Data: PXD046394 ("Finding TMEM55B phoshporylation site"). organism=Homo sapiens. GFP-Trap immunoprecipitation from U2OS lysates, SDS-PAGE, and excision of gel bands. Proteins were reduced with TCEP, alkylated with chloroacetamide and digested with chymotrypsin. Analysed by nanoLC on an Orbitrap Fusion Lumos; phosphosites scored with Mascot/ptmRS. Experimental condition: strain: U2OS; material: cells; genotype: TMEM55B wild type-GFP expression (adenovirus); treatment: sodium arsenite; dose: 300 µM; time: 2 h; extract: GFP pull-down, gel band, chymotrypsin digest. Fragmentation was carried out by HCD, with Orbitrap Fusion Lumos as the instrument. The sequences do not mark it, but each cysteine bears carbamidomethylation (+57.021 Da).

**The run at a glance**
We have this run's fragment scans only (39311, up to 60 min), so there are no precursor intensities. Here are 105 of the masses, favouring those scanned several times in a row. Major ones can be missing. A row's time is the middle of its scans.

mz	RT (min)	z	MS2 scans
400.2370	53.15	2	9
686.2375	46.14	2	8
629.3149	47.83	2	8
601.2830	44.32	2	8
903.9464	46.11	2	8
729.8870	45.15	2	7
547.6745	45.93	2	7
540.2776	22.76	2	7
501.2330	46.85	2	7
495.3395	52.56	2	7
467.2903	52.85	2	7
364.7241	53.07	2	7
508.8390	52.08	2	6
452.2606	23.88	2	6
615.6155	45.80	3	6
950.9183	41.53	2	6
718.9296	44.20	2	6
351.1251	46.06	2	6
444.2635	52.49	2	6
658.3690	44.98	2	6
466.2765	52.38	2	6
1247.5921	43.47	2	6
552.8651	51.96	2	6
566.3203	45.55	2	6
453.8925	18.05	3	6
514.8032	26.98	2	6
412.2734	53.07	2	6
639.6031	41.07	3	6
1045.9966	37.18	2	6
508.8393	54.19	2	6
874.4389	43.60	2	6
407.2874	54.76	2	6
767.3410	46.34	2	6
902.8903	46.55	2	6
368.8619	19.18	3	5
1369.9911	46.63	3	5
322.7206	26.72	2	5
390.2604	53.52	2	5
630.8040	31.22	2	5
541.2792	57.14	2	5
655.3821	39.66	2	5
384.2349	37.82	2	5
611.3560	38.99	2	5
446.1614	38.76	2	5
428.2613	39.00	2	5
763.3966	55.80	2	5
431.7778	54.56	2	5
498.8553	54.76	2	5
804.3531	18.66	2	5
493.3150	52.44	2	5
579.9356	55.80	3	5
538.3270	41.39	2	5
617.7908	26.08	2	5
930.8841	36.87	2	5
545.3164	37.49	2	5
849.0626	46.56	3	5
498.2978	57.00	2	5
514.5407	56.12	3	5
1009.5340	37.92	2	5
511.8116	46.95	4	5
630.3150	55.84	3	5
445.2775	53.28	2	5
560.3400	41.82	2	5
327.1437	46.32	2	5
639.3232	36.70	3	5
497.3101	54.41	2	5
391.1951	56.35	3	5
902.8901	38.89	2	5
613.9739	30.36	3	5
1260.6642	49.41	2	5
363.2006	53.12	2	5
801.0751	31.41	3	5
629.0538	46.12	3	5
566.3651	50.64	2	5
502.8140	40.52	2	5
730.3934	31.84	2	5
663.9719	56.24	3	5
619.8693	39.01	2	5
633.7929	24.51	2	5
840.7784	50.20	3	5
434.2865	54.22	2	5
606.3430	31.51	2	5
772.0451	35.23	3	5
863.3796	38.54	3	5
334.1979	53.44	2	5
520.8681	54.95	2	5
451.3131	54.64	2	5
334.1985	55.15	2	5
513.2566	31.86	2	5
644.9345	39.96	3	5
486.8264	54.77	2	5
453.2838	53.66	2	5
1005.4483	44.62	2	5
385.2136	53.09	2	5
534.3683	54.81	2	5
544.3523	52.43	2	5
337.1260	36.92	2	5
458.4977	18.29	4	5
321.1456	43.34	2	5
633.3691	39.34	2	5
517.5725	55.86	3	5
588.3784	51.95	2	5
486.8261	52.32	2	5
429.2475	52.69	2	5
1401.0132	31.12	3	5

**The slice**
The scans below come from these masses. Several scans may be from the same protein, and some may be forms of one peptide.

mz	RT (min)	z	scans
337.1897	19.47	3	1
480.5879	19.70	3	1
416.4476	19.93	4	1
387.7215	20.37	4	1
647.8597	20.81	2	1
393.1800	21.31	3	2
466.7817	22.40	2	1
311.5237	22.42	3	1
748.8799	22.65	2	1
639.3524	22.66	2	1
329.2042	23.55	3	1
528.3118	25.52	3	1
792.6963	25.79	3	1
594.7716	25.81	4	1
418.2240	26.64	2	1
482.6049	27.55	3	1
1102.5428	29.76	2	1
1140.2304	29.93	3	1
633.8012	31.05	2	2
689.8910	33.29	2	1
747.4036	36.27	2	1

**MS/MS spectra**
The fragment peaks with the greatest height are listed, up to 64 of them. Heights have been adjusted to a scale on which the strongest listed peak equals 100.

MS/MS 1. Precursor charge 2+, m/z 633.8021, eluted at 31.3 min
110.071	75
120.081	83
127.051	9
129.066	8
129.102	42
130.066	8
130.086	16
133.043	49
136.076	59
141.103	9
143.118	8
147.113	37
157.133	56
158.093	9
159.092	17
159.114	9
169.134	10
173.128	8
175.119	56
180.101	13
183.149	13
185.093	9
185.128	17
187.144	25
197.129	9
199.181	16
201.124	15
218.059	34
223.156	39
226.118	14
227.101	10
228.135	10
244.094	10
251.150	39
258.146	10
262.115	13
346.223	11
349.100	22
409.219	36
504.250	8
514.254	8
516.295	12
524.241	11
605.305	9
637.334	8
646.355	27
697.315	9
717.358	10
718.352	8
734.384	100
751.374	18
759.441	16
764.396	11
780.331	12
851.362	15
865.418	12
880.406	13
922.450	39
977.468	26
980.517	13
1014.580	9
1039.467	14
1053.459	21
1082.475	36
Likeliest peptide: AICGMPLDSFR (confident, 99%)
From: Sodium-dependent phosphate transporter 1 (SLC20A1, Q8WUM9)
Interpreted peaks: 734.384 -> y6, 120.081 -> imm F, 175.119 -> y1, 157.133 -> a2, 133.043 -> imm C(cam), 922.450 -> y8, 1082.475 -> y9, 409.219 -> y3, 349.100 -> internal CGM, 185.128 -> b2, 865.418 -> y7, 524.241 -> y4, 717.358 -> y6-NH3, 158.093 -> y1-NH3, 637.334 -> y5

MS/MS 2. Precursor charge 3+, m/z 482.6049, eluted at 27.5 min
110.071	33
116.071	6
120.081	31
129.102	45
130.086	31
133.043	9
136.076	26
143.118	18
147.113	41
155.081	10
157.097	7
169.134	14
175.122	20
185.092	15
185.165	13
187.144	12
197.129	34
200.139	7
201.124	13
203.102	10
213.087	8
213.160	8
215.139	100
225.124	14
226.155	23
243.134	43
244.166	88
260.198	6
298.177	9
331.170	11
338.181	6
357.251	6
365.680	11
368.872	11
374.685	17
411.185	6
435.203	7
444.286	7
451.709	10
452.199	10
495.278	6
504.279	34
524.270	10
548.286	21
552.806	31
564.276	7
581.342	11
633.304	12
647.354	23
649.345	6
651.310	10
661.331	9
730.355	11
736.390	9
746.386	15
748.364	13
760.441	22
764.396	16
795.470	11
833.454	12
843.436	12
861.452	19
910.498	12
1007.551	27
Likeliest peptide: ELVPPDTLHSLPK (confident, 99%)
From: Rho guanine nucleotide exchange factor 1 (ARHGEF1, Q92888)
Interpreted peaks: 215.139 -> a2, 244.166 -> y2, 129.102 -> y1-H2O, 243.134 -> b2, 147.113 -> y1, 504.279 -> y9++, 197.129 -> internal VP, 110.071 -> imm H, 552.806 -> y10++, 130.086 -> y1-NH3, 1007.551 -> y9, 226.155 -> y2-H2O, 185.092 -> internal PD-CO, 225.124 -> b2-H2O, 169.134 -> internal VP-CO, 185.165 -> internal LV-CO, 201.124 -> internal SL, 910.498 -> y8, 368.872 -> y10+++, 581.342 -> y5, 795.470 -> y7, 651.310 -> internal PDTLHS, 524.270 -> internal PPDTL, 661.331 -> internal PPDTLH, 298.177 -> internal SLP, 213.087 -> internal PD, 213.160 -> internal LV, 444.286 -> y4, 564.276 -> internal PDTLH, 495.278 -> y9-H2O++, 338.181 -> internal LHS, 411.185 -> internal PPDT, 357.251 -> y3
Likely interfering peptide: TTLVIMER (2+), giving 203.102 -> b2, 435.203 -> y3, 548.286 -> y4, 647.354 -> y5, 760.441 -> y6

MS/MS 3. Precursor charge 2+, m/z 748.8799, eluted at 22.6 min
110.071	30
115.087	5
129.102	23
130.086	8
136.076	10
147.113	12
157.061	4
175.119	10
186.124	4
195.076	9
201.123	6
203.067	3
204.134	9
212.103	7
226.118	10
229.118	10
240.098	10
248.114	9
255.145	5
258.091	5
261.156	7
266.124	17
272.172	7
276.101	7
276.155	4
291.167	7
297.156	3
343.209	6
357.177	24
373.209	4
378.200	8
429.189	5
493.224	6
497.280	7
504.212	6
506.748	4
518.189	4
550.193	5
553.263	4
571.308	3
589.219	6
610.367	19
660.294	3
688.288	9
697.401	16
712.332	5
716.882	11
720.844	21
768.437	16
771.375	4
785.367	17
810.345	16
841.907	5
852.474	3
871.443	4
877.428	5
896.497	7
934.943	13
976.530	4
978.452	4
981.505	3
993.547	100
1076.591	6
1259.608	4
Likeliest peptide: VEQM[+15.9949]PQASPGLAPR (confident, 99%)
From: MICAL-like protein 1 (MICALL1, Q8N3F8)
Interpreted peaks: 993.547 -> y10, 357.177 -> b3, 610.367 -> y6, 768.437 -> y8, 697.401 -> y7, 716.882 -> prec-CH4SO++, 229.118 -> b2, 175.119 -> y1, 272.172 -> y2, 497.280 -> y10++, 896.497 -> y9, 1076.591 -> y11-CH4SO, 343.209 -> y3, 201.123 -> a2, 504.212 -> b4, 255.145 -> y2-NH3, 976.530 -> y10-NH3, 297.156 -> internal PQA
Likely interfering peptide: GAHYCVPCYENK (2+), giving 147.113 -> y1, 261.156 -> y2, 266.124 -> b3, 429.189 -> b4, 553.263 -> y4, 589.219 -> b5, 688.288 -> b6, 810.345 -> y6

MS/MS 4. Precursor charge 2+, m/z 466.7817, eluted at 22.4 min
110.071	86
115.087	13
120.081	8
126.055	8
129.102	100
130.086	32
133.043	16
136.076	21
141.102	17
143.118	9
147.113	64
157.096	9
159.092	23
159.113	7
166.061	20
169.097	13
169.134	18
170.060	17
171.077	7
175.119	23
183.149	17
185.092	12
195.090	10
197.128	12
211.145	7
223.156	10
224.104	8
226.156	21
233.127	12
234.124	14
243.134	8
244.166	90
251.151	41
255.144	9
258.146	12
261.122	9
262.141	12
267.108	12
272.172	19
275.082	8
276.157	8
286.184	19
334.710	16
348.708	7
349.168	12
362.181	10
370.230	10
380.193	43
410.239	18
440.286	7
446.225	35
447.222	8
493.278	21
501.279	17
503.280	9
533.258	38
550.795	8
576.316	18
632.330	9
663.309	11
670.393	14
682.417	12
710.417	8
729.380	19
Likeliest peptide: LHELPVPK (confident, 99%)
From: MICAL-like protein 1 (MICALL1, Q8N3F8)
Interpreted peaks: 129.102 -> y1-H2O, 244.166 -> y2, 110.071 -> imm H, 147.113 -> y1, 380.193 -> b3, 251.151 -> b2, 130.086 -> y1-NH3, 493.278 -> b4, 226.156 -> y2-H2O, 410.239 -> y7++, 682.417 -> y6, 362.181 -> b3-H2O, 223.156 -> a2, 440.286 -> y4

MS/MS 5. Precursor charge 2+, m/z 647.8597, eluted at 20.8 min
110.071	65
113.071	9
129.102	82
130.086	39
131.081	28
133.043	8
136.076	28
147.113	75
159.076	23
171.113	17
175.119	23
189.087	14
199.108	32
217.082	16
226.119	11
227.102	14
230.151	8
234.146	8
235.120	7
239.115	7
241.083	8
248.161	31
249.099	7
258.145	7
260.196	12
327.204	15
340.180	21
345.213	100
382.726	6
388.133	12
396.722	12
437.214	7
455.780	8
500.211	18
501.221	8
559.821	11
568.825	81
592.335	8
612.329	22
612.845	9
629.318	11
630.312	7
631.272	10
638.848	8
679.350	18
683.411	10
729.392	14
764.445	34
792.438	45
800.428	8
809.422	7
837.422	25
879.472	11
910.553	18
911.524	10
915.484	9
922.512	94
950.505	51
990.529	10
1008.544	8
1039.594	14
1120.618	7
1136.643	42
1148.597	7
Likeliest peptide: ASPEARPQIPTK (confident, 99%)
From: MICAL-like protein 1 (MICALL1, Q8N3F8)
Interpreted peaks: 345.213 -> y3, 922.512 -> a9, 129.102 -> y1-H2O, 568.825 -> y10++, 147.113 -> y1, 950.505 -> b9, 1136.643 -> y10, 130.086 -> y1-NH3, 199.108 -> internal PT, 248.161 -> y2, 131.081 -> a2, 837.422 -> b8, 159.076 -> b2, 910.553 -> y8, 679.350 -> internal PEARPQ, 171.113 -> internal PT-CO, 327.204 -> y3-H2O, 1039.594 -> y9, 227.102 -> internal PE, 559.821 -> y10-H2O++, 226.119 -> internal PQ, 683.411 -> y6, 455.780 -> y8++, 638.848 -> prec-H2O++, 230.151 -> y2-H2O, 809.422 -> a8, 1120.618 -> a11, 1148.597 -> b11

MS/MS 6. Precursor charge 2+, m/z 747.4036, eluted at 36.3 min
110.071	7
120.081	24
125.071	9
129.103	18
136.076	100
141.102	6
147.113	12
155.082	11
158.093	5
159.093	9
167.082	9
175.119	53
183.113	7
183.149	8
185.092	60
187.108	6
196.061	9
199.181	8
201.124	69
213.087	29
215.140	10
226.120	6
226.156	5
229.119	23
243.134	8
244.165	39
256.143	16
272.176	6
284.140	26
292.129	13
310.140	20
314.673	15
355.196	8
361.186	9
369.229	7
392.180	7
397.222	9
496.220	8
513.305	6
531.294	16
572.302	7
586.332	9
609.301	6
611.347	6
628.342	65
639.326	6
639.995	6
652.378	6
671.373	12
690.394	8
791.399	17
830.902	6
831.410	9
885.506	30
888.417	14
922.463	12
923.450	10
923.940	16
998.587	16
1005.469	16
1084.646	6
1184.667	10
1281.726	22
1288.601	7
Likeliest peptide: DPPWITLVQAEPK (confident, 99%)
From: MICAL-like protein 1 (MICALL1, Q8N3F8)
Interpreted peaks: 185.092 -> a2, 244.165 -> y2, 885.506 -> y8, 213.087 -> b2, 1281.726 -> y11, 310.140 -> b3, 129.103 -> y1-H2O, 998.587 -> y9, 292.129 -> b3-H2O, 671.373 -> y6, 147.113 -> y1, 1184.667 -> y10, 397.222 -> internal PWI, 159.093 -> imm W, 355.196 -> y3-H2O, 496.220 -> b4, 572.302 -> y5, 609.301 -> b5, 226.156 -> y2-H2O

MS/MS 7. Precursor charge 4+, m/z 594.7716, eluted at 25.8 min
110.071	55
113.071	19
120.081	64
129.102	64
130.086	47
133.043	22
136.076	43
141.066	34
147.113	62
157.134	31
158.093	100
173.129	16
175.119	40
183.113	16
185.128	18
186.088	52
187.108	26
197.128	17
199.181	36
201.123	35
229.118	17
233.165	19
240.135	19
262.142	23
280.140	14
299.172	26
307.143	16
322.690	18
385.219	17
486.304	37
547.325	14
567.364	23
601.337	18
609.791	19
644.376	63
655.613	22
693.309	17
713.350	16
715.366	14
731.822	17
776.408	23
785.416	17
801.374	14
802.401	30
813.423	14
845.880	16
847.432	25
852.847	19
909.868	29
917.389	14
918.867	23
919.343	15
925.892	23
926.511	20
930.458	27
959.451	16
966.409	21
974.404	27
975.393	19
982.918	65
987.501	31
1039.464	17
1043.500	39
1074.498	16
Likeliest peptide: NAIINCLDEDRQREEEEDK (confident, 99%)
From: MICAL-like protein 1 (MICALL1, Q8N3F8)
Interpreted peaks: 158.093 -> a2, 982.918 -> y15++, 129.102 -> y1-H2O, 147.113 -> y1, 186.088 -> b2, 130.086 -> y1-NH3, 974.404 -> y15-NH3++, 299.172 -> b3, 925.892 -> y14++, 262.142 -> y2, 655.613 -> y15+++, 133.043 -> imm C(cam), 609.791 -> y9++, 1039.464 -> y16++, 731.822 -> y11++, 693.309 -> y16+++, 845.880 -> y13++, 917.389 -> y7-NH3

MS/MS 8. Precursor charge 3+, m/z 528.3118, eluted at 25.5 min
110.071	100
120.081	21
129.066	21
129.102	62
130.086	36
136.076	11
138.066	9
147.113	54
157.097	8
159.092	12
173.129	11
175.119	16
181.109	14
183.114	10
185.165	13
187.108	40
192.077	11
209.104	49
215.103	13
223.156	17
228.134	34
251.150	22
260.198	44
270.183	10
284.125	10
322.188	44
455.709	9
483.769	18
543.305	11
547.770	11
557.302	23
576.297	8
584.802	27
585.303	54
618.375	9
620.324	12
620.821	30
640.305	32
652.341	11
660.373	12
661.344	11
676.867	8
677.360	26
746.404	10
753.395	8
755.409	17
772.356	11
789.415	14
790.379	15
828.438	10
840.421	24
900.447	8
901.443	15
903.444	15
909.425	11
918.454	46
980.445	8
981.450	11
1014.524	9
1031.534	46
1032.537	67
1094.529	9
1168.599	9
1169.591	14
Likeliest peptide: PVRPPAPGHGFPLIK (leaning, 75%)
From: MICAL-like protein 1 (MICALL1, Q8N3F8), if the peptide is right
Interpreted peaks: 110.071 -> imm H, 129.102 -> y1-H2O, 147.113 -> y1, 260.198 -> y2, 130.086 -> y1-NH3, 557.302 -> b11++, 120.081 -> imm F, 483.769 -> b10++, 618.375 -> b6

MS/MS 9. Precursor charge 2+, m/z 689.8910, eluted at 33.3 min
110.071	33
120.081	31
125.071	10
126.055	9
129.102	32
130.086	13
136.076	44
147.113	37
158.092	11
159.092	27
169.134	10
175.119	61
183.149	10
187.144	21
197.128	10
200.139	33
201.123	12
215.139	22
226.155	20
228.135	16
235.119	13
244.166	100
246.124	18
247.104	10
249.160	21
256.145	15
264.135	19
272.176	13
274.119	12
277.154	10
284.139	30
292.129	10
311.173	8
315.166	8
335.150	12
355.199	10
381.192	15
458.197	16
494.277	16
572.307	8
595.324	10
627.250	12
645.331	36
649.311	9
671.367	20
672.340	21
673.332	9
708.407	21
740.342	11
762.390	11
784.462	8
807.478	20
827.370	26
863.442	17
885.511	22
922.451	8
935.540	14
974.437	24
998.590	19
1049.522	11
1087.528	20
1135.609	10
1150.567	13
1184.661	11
Compared with scan 6, the neutral mass is about 115.03 Da lighter. Shared peaks include that scan's y1, y2, y5, y6, y8, y9 and y10. Moved by the same mass: scan 6's b4 to 381.192 (b3 here), b5 to 494.277 (b4 here).
Likeliest peptide: PPWITLVQAEPK (confident, 99%)
From: MICAL-like protein 1 (MICALL1, Q8N3F8)
Interpreted peaks: 244.166 -> y2, 147.113 -> y1, 129.102 -> y1-H2O, 159.092 -> imm W, 885.511 -> y8, 708.407 -> b6, 226.155 -> y2-H2O, 807.478 -> b7, 671.367 -> y6, 998.590 -> y9, 494.277 -> b4, 381.192 -> b3, 935.540 -> b8, 130.086 -> y1-NH3, 1184.661 -> y10, 355.199 -> y3-H2O, 595.324 -> b5, 1135.609 -> b10, 572.307 -> y5, 784.462 -> y7

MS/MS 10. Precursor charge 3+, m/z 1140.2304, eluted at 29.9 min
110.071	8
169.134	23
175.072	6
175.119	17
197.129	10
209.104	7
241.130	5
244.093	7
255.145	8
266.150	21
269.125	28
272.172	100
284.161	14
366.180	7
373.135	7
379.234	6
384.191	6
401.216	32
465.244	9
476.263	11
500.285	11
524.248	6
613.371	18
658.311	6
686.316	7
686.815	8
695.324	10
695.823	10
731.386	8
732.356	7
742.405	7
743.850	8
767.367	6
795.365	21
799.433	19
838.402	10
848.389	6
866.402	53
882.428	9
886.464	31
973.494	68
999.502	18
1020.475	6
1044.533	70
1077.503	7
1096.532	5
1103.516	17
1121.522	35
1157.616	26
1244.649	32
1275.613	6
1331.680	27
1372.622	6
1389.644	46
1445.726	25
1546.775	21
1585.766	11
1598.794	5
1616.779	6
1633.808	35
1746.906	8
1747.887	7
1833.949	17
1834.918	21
Likeliest peptide: SSSEPAVHAPGTPGNPVSLSTNSSLASSGELVEPR (confident, 99%)
From: MICAL-like protein 1 (MICALL1, Q8N3F8)
Interpreted peaks: 272.172 -> y2, 1044.533 -> y10, 973.494 -> y9, 866.402 -> b9, 1389.644 -> b15, 1121.522 -> b12, 1633.808 -> y16, 1244.649 -> y12, 401.216 -> y3, 886.464 -> y8, 269.125 -> internal PGN, 1331.680 -> y13, 1157.616 -> y11, 1445.726 -> y14, 169.134 -> internal PV-CO, 1546.775 -> y15, 266.150 -> internal PVS-H2O, 795.365 -> b8, 799.433 -> y7, 613.371 -> y5, 1103.516 -> b12-H2O, 175.119 -> y1, 284.161 -> internal PVS, 476.263 -> internal PAVHA, 500.285 -> y4, 1585.766 -> b17, 197.129 -> internal PV, 838.402 -> a9, 695.823 -> b15++ isotope, 695.324 -> b15++, 465.244 -> internal PGNPV, 255.145 -> y2-NH3, 743.850 -> b16++, 1746.906 -> y17, 110.071 -> imm H, 686.815 -> b15-NH3++, 209.104 -> internal HA, 686.316 -> b15-H2O++, 366.180 -> internal PGNP, 373.135 -> b4-H2O, 244.093 -> b3-H2O, 742.405 -> y6, 658.311 -> b7, 1372.622 -> b15-NH3, 1616.779 -> y16-NH3, 524.248 -> internal PGTPGN, 767.367 -> a8, 175.072 -> b2, 384.191 -> y3-NH3, 1020.475 -> b11, 848.389 -> b9-H2O

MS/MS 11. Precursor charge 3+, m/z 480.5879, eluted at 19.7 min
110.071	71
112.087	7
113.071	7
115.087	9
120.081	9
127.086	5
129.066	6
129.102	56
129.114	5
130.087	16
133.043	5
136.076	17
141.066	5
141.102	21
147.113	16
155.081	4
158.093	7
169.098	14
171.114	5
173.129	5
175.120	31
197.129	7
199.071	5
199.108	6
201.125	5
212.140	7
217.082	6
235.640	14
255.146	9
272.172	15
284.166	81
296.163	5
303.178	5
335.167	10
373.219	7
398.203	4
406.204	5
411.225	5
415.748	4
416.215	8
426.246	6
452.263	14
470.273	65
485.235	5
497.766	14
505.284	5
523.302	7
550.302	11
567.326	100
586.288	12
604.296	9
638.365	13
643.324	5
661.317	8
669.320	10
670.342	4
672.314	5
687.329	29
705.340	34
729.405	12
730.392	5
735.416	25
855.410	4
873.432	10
Likeliest peptide: KASESTTPAPPTPR (confident, 99%)
From: MICAL-like protein 1 (MICALL1, Q8N3F8)
Interpreted peaks: 567.326 -> y5, 284.166 -> y5++, 470.273 -> y4, 705.340 -> b7, 175.120 -> y1, 687.329 -> b7-H2O, 735.416 -> y7, 141.102 -> internal PA-CO, 272.172 -> y2, 452.263 -> y4-H2O, 169.098 -> internal PA, 235.640 -> y4++, 638.365 -> y6, 586.288 -> b6-H2O, 550.302 -> y5-NH3, 873.432 -> b9, 255.146 -> y2-NH3, 604.296 -> b6, 416.215 -> b4, 112.087 -> imm R-NH3, 373.219 -> y3, 158.093 -> y1-NH3, 199.108 -> internal TP, 217.082 -> internal SE, 129.114 -> imm R, 485.235 -> b5-H2O, 296.163 -> internal PPT, 171.114 -> internal TP-CO, 199.071 -> internal SE-H2O, 398.203 -> b4-H2O

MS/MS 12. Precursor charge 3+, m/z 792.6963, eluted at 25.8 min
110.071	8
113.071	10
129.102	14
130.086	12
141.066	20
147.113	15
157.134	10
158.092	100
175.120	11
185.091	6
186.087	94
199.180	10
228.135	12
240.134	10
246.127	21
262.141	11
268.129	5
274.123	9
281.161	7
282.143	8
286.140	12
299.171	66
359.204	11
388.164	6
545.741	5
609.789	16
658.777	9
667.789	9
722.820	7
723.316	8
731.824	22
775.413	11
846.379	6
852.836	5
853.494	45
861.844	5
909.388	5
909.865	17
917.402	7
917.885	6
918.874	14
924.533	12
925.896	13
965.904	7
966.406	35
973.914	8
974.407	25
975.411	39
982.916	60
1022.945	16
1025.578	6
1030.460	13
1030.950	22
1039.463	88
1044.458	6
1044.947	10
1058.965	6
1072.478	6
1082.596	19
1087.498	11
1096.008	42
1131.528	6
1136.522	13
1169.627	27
Same neutral mass as scan 7, in a different charge state and at about the same time. Shared peaks include scan 7's b3, y1, y2, y9++, y11++, y14++, y15++ and y16++.
Likeliest peptide: NAIINCLDEDRQREEEEDK (confident, 99%)
From: MICAL-like protein 1 (MICALL1, Q8N3F8)
Interpreted peaks: 158.092 -> a2, 186.087 -> b2, 1039.463 -> y16++, 299.171 -> b3, 982.916 -> y15++, 1096.008 -> y17++, 974.407 -> y15-NH3++, 1030.950 -> y16-NH3++, 731.824 -> y11++, 246.127 -> internal CL-CO, 609.789 -> y9++, 147.113 -> y1, 129.102 -> y1-H2O, 925.896 -> y14++, 1030.460 -> y16-H2O++, 228.135 -> internal IN, 130.086 -> y1-NH3, 262.141 -> y2, 274.123 -> internal CL, 723.316 -> y11-NH3++, 282.143 -> b3-NH3, 973.914 -> y15-H2O++, 281.161 -> b3-H2O, 722.820 -> y11-H2O++, 1131.528 -> y18++, 1044.458 -> y8-H2O, 388.164 -> internal INC

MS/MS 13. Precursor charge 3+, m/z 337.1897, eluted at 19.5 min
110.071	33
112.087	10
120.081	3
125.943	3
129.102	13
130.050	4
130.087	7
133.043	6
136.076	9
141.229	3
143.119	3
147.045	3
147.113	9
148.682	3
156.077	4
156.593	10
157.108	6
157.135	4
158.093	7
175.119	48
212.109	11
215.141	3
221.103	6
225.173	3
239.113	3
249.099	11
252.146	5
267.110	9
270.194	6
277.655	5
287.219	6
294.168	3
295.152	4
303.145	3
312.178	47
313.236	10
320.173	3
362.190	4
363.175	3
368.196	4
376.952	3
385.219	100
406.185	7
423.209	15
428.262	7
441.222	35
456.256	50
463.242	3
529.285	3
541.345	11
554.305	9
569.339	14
Likeliest peptide: RLDALEHR (confident, 99%)
From: MICAL-like protein 1 (MICALL1, Q8N3F8)
Interpreted peaks: 385.219 -> b3, 456.256 -> b4, 175.119 -> y1, 312.178 -> y2, 441.222 -> y3, 110.071 -> imm H, 423.209 -> y3-H2O, 569.339 -> b5, 541.345 -> a5, 249.099 -> internal EH-H2O, 212.109 -> y3-H2O++, 156.593 -> y2++, 112.087 -> imm R-NH3, 554.305 -> y4, 267.110 -> internal EH, 158.093 -> y1-NH3, 428.262 -> a4, 157.108 -> y1-H2O, 270.194 -> b2, 277.655 -> y4++, 295.152 -> y2-NH3, 368.196 -> b3-NH3, 294.168 -> y2-H2O, 239.113 -> internal EH-CO

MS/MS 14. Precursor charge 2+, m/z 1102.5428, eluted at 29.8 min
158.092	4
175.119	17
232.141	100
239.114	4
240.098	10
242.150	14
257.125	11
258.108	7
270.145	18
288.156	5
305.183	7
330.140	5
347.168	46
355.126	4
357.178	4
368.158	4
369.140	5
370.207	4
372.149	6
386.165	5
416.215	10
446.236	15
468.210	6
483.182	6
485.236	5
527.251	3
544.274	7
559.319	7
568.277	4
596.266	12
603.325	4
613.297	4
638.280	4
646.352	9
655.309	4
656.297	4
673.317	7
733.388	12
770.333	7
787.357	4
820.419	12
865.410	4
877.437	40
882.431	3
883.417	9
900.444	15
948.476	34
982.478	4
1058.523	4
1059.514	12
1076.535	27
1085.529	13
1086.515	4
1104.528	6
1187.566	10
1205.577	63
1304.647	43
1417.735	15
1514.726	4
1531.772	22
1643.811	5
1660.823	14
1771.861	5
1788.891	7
Likeliest peptide: SSLQQENLVEQAGSSSLVN[+0.9840]GR (confident, 99%)
From: MICAL-like protein 1 (MICALL1, Q8N3F8)
Interpreted peaks: 232.141 -> y2, 1205.577 -> y12, 347.168 -> y3, 1304.647 -> y13, 877.437 -> y9, 948.476 -> y10, 1076.535 -> y11, 1531.772 -> y15, 270.145 -> b3-H2O, 175.119 -> y1, 900.444 -> b8, 1417.735 -> y14, 446.236 -> y4, 1660.823 -> y16, 242.150 -> internal LQ, 820.419 -> y8, 1059.514 -> y11-NH3, 733.388 -> y7, 257.125 -> internal QQ, 416.215 -> b4, 1187.566 -> y12-H2O, 240.098 -> internal QE-H2O, 646.352 -> y6, 883.417 -> b8-NH3, 673.317 -> b6, 544.274 -> b5, 258.108 -> internal QE, 770.333 -> b7-NH3, 559.319 -> y5, 372.149 -> internal QEN, 330.140 -> y3-NH3, 288.156 -> b3, 1771.861 -> y17-NH3, 485.236 -> internal QENL, 386.165 -> internal QQE, 368.158 -> internal QQE-H2O, 655.309 -> b6-H2O, 787.357 -> b7, 370.207 -> internal LQQ, 1058.523 -> y11-H2O, 357.178 -> internal ENL, 982.478 -> b9-NH3, 158.092 -> y1-NH3, 882.431 -> b8-H2O, 527.251 -> b5-NH3

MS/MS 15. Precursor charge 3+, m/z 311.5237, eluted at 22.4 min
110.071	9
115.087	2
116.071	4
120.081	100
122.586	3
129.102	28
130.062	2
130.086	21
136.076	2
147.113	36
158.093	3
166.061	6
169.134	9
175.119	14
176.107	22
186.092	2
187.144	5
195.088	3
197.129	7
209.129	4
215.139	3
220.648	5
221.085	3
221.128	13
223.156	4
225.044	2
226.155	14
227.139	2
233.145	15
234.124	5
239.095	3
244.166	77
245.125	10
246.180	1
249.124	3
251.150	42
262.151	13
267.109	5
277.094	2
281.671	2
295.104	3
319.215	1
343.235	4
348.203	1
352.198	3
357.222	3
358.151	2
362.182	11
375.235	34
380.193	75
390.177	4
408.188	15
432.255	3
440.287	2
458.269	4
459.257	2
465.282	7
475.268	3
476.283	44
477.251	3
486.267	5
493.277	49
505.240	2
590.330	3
The same neutral mass as scan 4, at another charge and at about the same time. Recurring here: scan 4's b2, b3, b4, y1, y2 and y4.
Likeliest peptide: LHELPVPK (confident, 99%)
From: MICAL-like protein 1 (MICALL1, Q8N3F8)
Interpreted peaks: 244.166 -> y2, 380.193 -> b3, 493.277 -> b4, 251.150 -> b2, 147.113 -> y1, 129.102 -> y1-H2O, 130.086 -> y1-NH3, 226.155 -> y2-H2O, 362.182 -> b3-H2O, 169.134 -> internal PV-CO, 110.071 -> imm H, 197.129 -> internal PV, 465.282 -> a4, 267.109 -> internal HE, 220.648 -> y4++, 343.235 -> y3, 223.156 -> a2, 122.586 -> y2++, 352.198 -> a3, 475.268 -> b4-H2O, 590.330 -> b5, 440.287 -> y4, 227.139 -> y2-NH3

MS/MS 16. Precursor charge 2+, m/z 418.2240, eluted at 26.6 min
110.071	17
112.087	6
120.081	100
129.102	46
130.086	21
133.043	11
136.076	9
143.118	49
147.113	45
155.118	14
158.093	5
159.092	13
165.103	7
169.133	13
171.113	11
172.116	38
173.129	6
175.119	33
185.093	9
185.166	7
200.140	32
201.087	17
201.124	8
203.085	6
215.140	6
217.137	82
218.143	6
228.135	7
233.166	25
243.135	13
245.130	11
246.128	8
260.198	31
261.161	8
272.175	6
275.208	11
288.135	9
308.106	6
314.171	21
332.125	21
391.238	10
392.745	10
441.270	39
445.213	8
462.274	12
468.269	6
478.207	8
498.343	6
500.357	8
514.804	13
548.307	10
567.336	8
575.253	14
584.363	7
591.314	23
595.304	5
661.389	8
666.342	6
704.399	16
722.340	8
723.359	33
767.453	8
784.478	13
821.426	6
Likeliest peptide: MLEAMIK (confident, 99%)
From: MICAL-like protein 1 (MICALL1, Q8N3F8)
Interpreted peaks: 217.137 -> a2, 129.102 -> y1-H2O, 147.113 -> y1, 260.198 -> y2, 591.314 -> y5, 314.171 -> internal LEA, 130.086 -> y1-NH3, 332.125 -> internal EAM, 704.399 -> y6, 462.274 -> y4, 245.130 -> b2, 391.238 -> y3, 445.213 -> b4, 218.143 -> a2 isotope

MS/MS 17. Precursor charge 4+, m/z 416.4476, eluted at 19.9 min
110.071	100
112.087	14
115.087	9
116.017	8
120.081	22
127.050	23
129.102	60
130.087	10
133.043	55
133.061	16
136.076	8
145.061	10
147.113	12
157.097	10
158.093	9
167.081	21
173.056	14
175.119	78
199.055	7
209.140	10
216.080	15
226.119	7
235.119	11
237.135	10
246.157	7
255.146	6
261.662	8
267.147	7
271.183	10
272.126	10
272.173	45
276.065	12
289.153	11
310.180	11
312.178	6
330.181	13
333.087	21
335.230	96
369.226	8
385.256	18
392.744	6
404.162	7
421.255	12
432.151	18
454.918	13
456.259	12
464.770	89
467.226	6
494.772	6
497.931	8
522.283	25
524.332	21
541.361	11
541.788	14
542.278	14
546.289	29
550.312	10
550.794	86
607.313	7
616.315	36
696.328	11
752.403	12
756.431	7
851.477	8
Likeliest peptide: VGDCMGDSGDKPLRR (confident, 99%)
From: Sodium-dependent phosphate transporter 1 (SLC20A1, Q8WUM9)
Interpreted peaks: 335.230 -> y5++, 464.770 -> y8++, 550.794 -> y10++, 175.119 -> y1, 129.102 -> a2, 133.043 -> imm C(cam), 616.315 -> y11++, 522.283 -> y9++, 127.050 -> internal SG-H2O, 524.332 -> y4-NH3, 333.087 -> internal GDC, 432.151 -> b4, 542.278 -> y10-NH3++, 541.788 -> y10-H2O++, 112.087 -> imm R-NH3, 173.056 -> internal GD, 421.255 -> y7++, 456.259 -> y8-NH3++, 276.065 -> internal DC, 541.361 -> y4, 310.180 -> y8+++, 696.328 -> y12++, 271.183 -> y4++, 145.061 -> internal SG, 272.126 -> b3, 157.097 -> b2, 158.093 -> y1-NH3, 404.162 -> a4, 607.313 -> y11-H2O++, 392.744 -> y6++

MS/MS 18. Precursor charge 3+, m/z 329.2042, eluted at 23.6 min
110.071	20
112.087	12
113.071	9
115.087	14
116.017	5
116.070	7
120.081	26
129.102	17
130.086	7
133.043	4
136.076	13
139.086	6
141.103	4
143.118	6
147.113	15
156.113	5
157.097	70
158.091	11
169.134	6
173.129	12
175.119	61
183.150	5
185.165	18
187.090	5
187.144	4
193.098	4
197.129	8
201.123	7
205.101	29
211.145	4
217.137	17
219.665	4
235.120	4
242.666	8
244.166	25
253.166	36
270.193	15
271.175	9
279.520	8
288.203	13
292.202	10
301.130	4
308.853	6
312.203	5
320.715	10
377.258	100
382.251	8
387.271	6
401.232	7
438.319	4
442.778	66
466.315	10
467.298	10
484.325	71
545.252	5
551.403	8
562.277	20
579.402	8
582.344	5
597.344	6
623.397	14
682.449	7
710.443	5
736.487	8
Likeliest peptide: TMLRPVLR (confident, 99%)
From: Rho guanine nucleotide exchange factor 1 (ARHGEF1, Q92888)
Interpreted peaks: 377.258 -> y6++, 484.325 -> y4, 442.778 -> y7++, 175.119 -> y1, 205.101 -> a2, 270.193 -> y2-H2O, 623.397 -> y5-NH3, 288.203 -> y2, 112.087 -> imm R-NH3, 158.091 -> y1-NH3, 320.715 -> y5++, 466.315 -> y4-H2O, 467.298 -> y4-NH3, 271.175 -> y2-NH3, 736.487 -> y6-NH3, 242.666 -> y4++, 197.129 -> internal PV, 401.232 -> internal MLR, 387.271 -> y3, 169.134 -> internal PV-CO, 312.203 -> y5-NH3++

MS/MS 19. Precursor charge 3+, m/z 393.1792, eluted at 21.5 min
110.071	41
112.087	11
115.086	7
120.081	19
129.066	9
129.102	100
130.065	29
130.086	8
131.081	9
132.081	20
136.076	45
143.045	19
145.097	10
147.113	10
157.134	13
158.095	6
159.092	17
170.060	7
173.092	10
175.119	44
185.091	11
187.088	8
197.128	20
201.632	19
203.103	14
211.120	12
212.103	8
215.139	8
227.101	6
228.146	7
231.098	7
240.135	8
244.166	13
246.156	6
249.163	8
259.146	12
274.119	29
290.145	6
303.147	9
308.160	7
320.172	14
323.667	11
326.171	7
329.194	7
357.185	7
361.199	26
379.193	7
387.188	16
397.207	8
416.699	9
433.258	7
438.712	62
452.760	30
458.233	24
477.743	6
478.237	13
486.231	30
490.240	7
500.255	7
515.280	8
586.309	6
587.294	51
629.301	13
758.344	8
Likeliest peptide: DWTEEDRAR (confident, 99%)
From: MICAL-like protein 1 (MICALL1, Q8N3F8)
Interpreted peaks: 438.712 -> y7++, 175.119 -> y1, 274.119 -> a2, 201.632 -> y3++, 159.092 -> imm W, 629.301 -> y5-NH3, 259.146 -> y4++, 323.667 -> y5++, 112.087 -> imm R-NH3, 758.344 -> y6-NH3, 500.255 -> y4-NH3, 246.156 -> y2, 158.095 -> y1-NH3
Likely interfering peptide: AREELQEKPEWR (4+), giving 228.146 -> b2, 357.185 -> b3, 361.199 -> y2, 486.231 -> b4, 490.240 -> y3, 587.294 -> y4

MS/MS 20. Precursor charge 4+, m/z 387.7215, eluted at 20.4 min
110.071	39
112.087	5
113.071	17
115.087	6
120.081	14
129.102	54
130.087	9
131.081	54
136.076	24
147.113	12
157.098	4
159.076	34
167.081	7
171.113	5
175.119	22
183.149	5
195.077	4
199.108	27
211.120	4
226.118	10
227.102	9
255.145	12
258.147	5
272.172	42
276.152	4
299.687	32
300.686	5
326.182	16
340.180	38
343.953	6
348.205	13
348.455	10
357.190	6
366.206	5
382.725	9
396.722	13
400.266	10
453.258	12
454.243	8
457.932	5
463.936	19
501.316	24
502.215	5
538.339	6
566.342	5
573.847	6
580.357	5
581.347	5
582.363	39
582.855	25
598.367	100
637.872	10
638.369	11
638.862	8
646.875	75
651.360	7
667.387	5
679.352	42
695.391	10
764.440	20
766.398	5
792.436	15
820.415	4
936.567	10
Against scan 5, the neutral mass is about 253.15 Da heavier. Shared peaks include scan 5's b2. Shifted by that mass: that scan's y1 to 400.266 (y3 here), y2 to 501.316 (y4 here), y3 to 598.367 (y5 here), y6 to 936.567 (y8 here).
Likeliest peptide: ASPEARPQIPTKPR (confident, 99%)
From: MICAL-like protein 1 (MICALL1, Q8N3F8)
Interpreted peaks: 598.367 -> y5, 646.875 -> y11++, 131.081 -> a2, 272.172 -> y2, 679.352 -> internal PEARPQ, 159.076 -> b2, 299.687 -> y5++, 199.108 -> internal PT, 501.316 -> y4, 175.119 -> y1, 463.936 -> y12+++, 348.205 -> y12++++, 255.145 -> y2-NH3, 453.258 -> internal ARPQ, 638.369 -> y11-NH3++, 637.872 -> y11-H2O++, 936.567 -> y8, 400.266 -> y3, 226.118 -> internal PQ, 348.455 -> y12++++ isotope, 227.102 -> internal PE, 454.243 -> internal PEAR, 638.862 -> b12++, 357.190 -> internal EAR, 573.847 -> y10-NH3++, 581.347 -> y5-NH3, 171.113 -> internal PT-CO, 580.357 -> y5-H2O, 112.087 -> imm R-NH3

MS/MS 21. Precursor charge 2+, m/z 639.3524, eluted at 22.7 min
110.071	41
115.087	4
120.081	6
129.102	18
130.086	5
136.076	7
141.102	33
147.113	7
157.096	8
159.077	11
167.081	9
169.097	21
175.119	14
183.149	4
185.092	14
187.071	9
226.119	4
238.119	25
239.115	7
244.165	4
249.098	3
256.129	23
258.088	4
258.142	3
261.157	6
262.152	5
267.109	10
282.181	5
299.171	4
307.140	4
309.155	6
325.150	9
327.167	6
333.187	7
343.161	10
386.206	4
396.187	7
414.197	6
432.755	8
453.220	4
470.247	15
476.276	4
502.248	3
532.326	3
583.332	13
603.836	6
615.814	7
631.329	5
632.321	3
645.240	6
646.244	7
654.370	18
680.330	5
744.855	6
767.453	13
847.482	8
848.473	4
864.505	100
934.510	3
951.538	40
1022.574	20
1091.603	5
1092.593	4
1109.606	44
Likeliest peptide: APSASPLALHASR (confident, 99%)
From: MICAL-like protein 1 (MICALL1, Q8N3F8)
Interpreted peaks: 864.505 -> y8, 1109.606 -> y11, 110.071 -> imm H, 951.538 -> y9, 141.102 -> a2, 238.119 -> b3-H2O, 256.129 -> b3, 169.097 -> b2, 1022.574 -> y10, 654.370 -> y6, 470.247 -> y4, 175.119 -> y1, 185.092 -> internal PS, 767.453 -> y7, 583.332 -> y5, 159.077 -> internal SA, 343.161 -> internal PSAS, 167.081 -> internal PS-H2O, 432.755 -> y8++, 847.482 -> y8-NH3, 157.096 -> internal PS-CO, 333.187 -> y3, 396.187 -> b5-H2O, 414.197 -> b5, 327.167 -> b4, 603.836 -> y12++, 309.155 -> b4-H2O, 282.181 -> internal PLA, 262.152 -> y2, 1091.603 -> y11-H2O, 299.171 -> a4, 386.206 -> a5, 476.276 -> y9++, 453.220 -> y4-NH3, 934.510 -> y9-NH3, 532.326 -> internal PLALH

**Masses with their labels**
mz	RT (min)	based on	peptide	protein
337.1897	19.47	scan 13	RLDALEHR	MICALL1
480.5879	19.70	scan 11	KASESTTPAPPTPR	MICALL1
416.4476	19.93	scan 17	VGDCMGDSGDKPLRR	SLC20A1
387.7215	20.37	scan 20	ASPEARPQIPTKPR	MICALL1
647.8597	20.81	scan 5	ASPEARPQIPTK	MICALL1
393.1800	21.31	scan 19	DWTEEDRAR	MICALL1
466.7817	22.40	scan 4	LHELPVPK	MICALL1
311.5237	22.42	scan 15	LHELPVPK	MICALL1
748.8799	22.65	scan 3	VEQM[+15.9949]PQASPGLAPR	MICALL1
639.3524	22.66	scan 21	APSASPLALHASR	MICALL1
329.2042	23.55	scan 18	TMLRPVLR	ARHGEF1
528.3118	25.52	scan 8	PVRPPAPGHGFPLIK (uncertain)	MICALL1, if the peptide is right
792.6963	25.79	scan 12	NAIINCLDEDRQREEEEDK	MICALL1
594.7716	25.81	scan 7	NAIINCLDEDRQREEEEDK	MICALL1
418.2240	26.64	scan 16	MLEAMIK	MICALL1
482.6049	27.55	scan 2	ELVPPDTLHSLPK	ARHGEF1
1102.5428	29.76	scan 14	SSLQQENLVEQAGSSSLVN[+0.9840]GR	MICALL1
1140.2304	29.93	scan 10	SSSEPAVHAPGTPGNPVSLSTNSSLASSGELVEPR	MICALL1
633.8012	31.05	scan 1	AICGMPLDSFR	SLC20A1
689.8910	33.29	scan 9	PPWITLVQAEPK	MICALL1
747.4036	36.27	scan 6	DPPWITLVQAEPK	MICALL1

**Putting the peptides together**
- Scans 1 and 17: 2 peptides of Sodium-dependent phosphate transporter 1 (SLC20A1, Q8WUM9). These scans cover residues 400-414 and 424-434 of its 679 residues.
- Scans 2 and 18: 2 peptides of Rho guanine nucleotide exchange factor 1 (ARHGEF1, Q92888). These scans cover residues 400-412 and 702-709 of its 912 residues.
- Scans 3, 4, 5, 6, 7, 9, 10, 11, 12, 13, 14, 15, 16, 19, 20 and 21: 14 peptides of MICAL-like protein 1 (MICALL1, Q8N3F8). These scans cover residues 272-285, 307-320, 323-351, 368-380, 482-494, 536-584, 694-701, 772-780 and 796-821 of its 863 residues. Scan 8 may belong here too.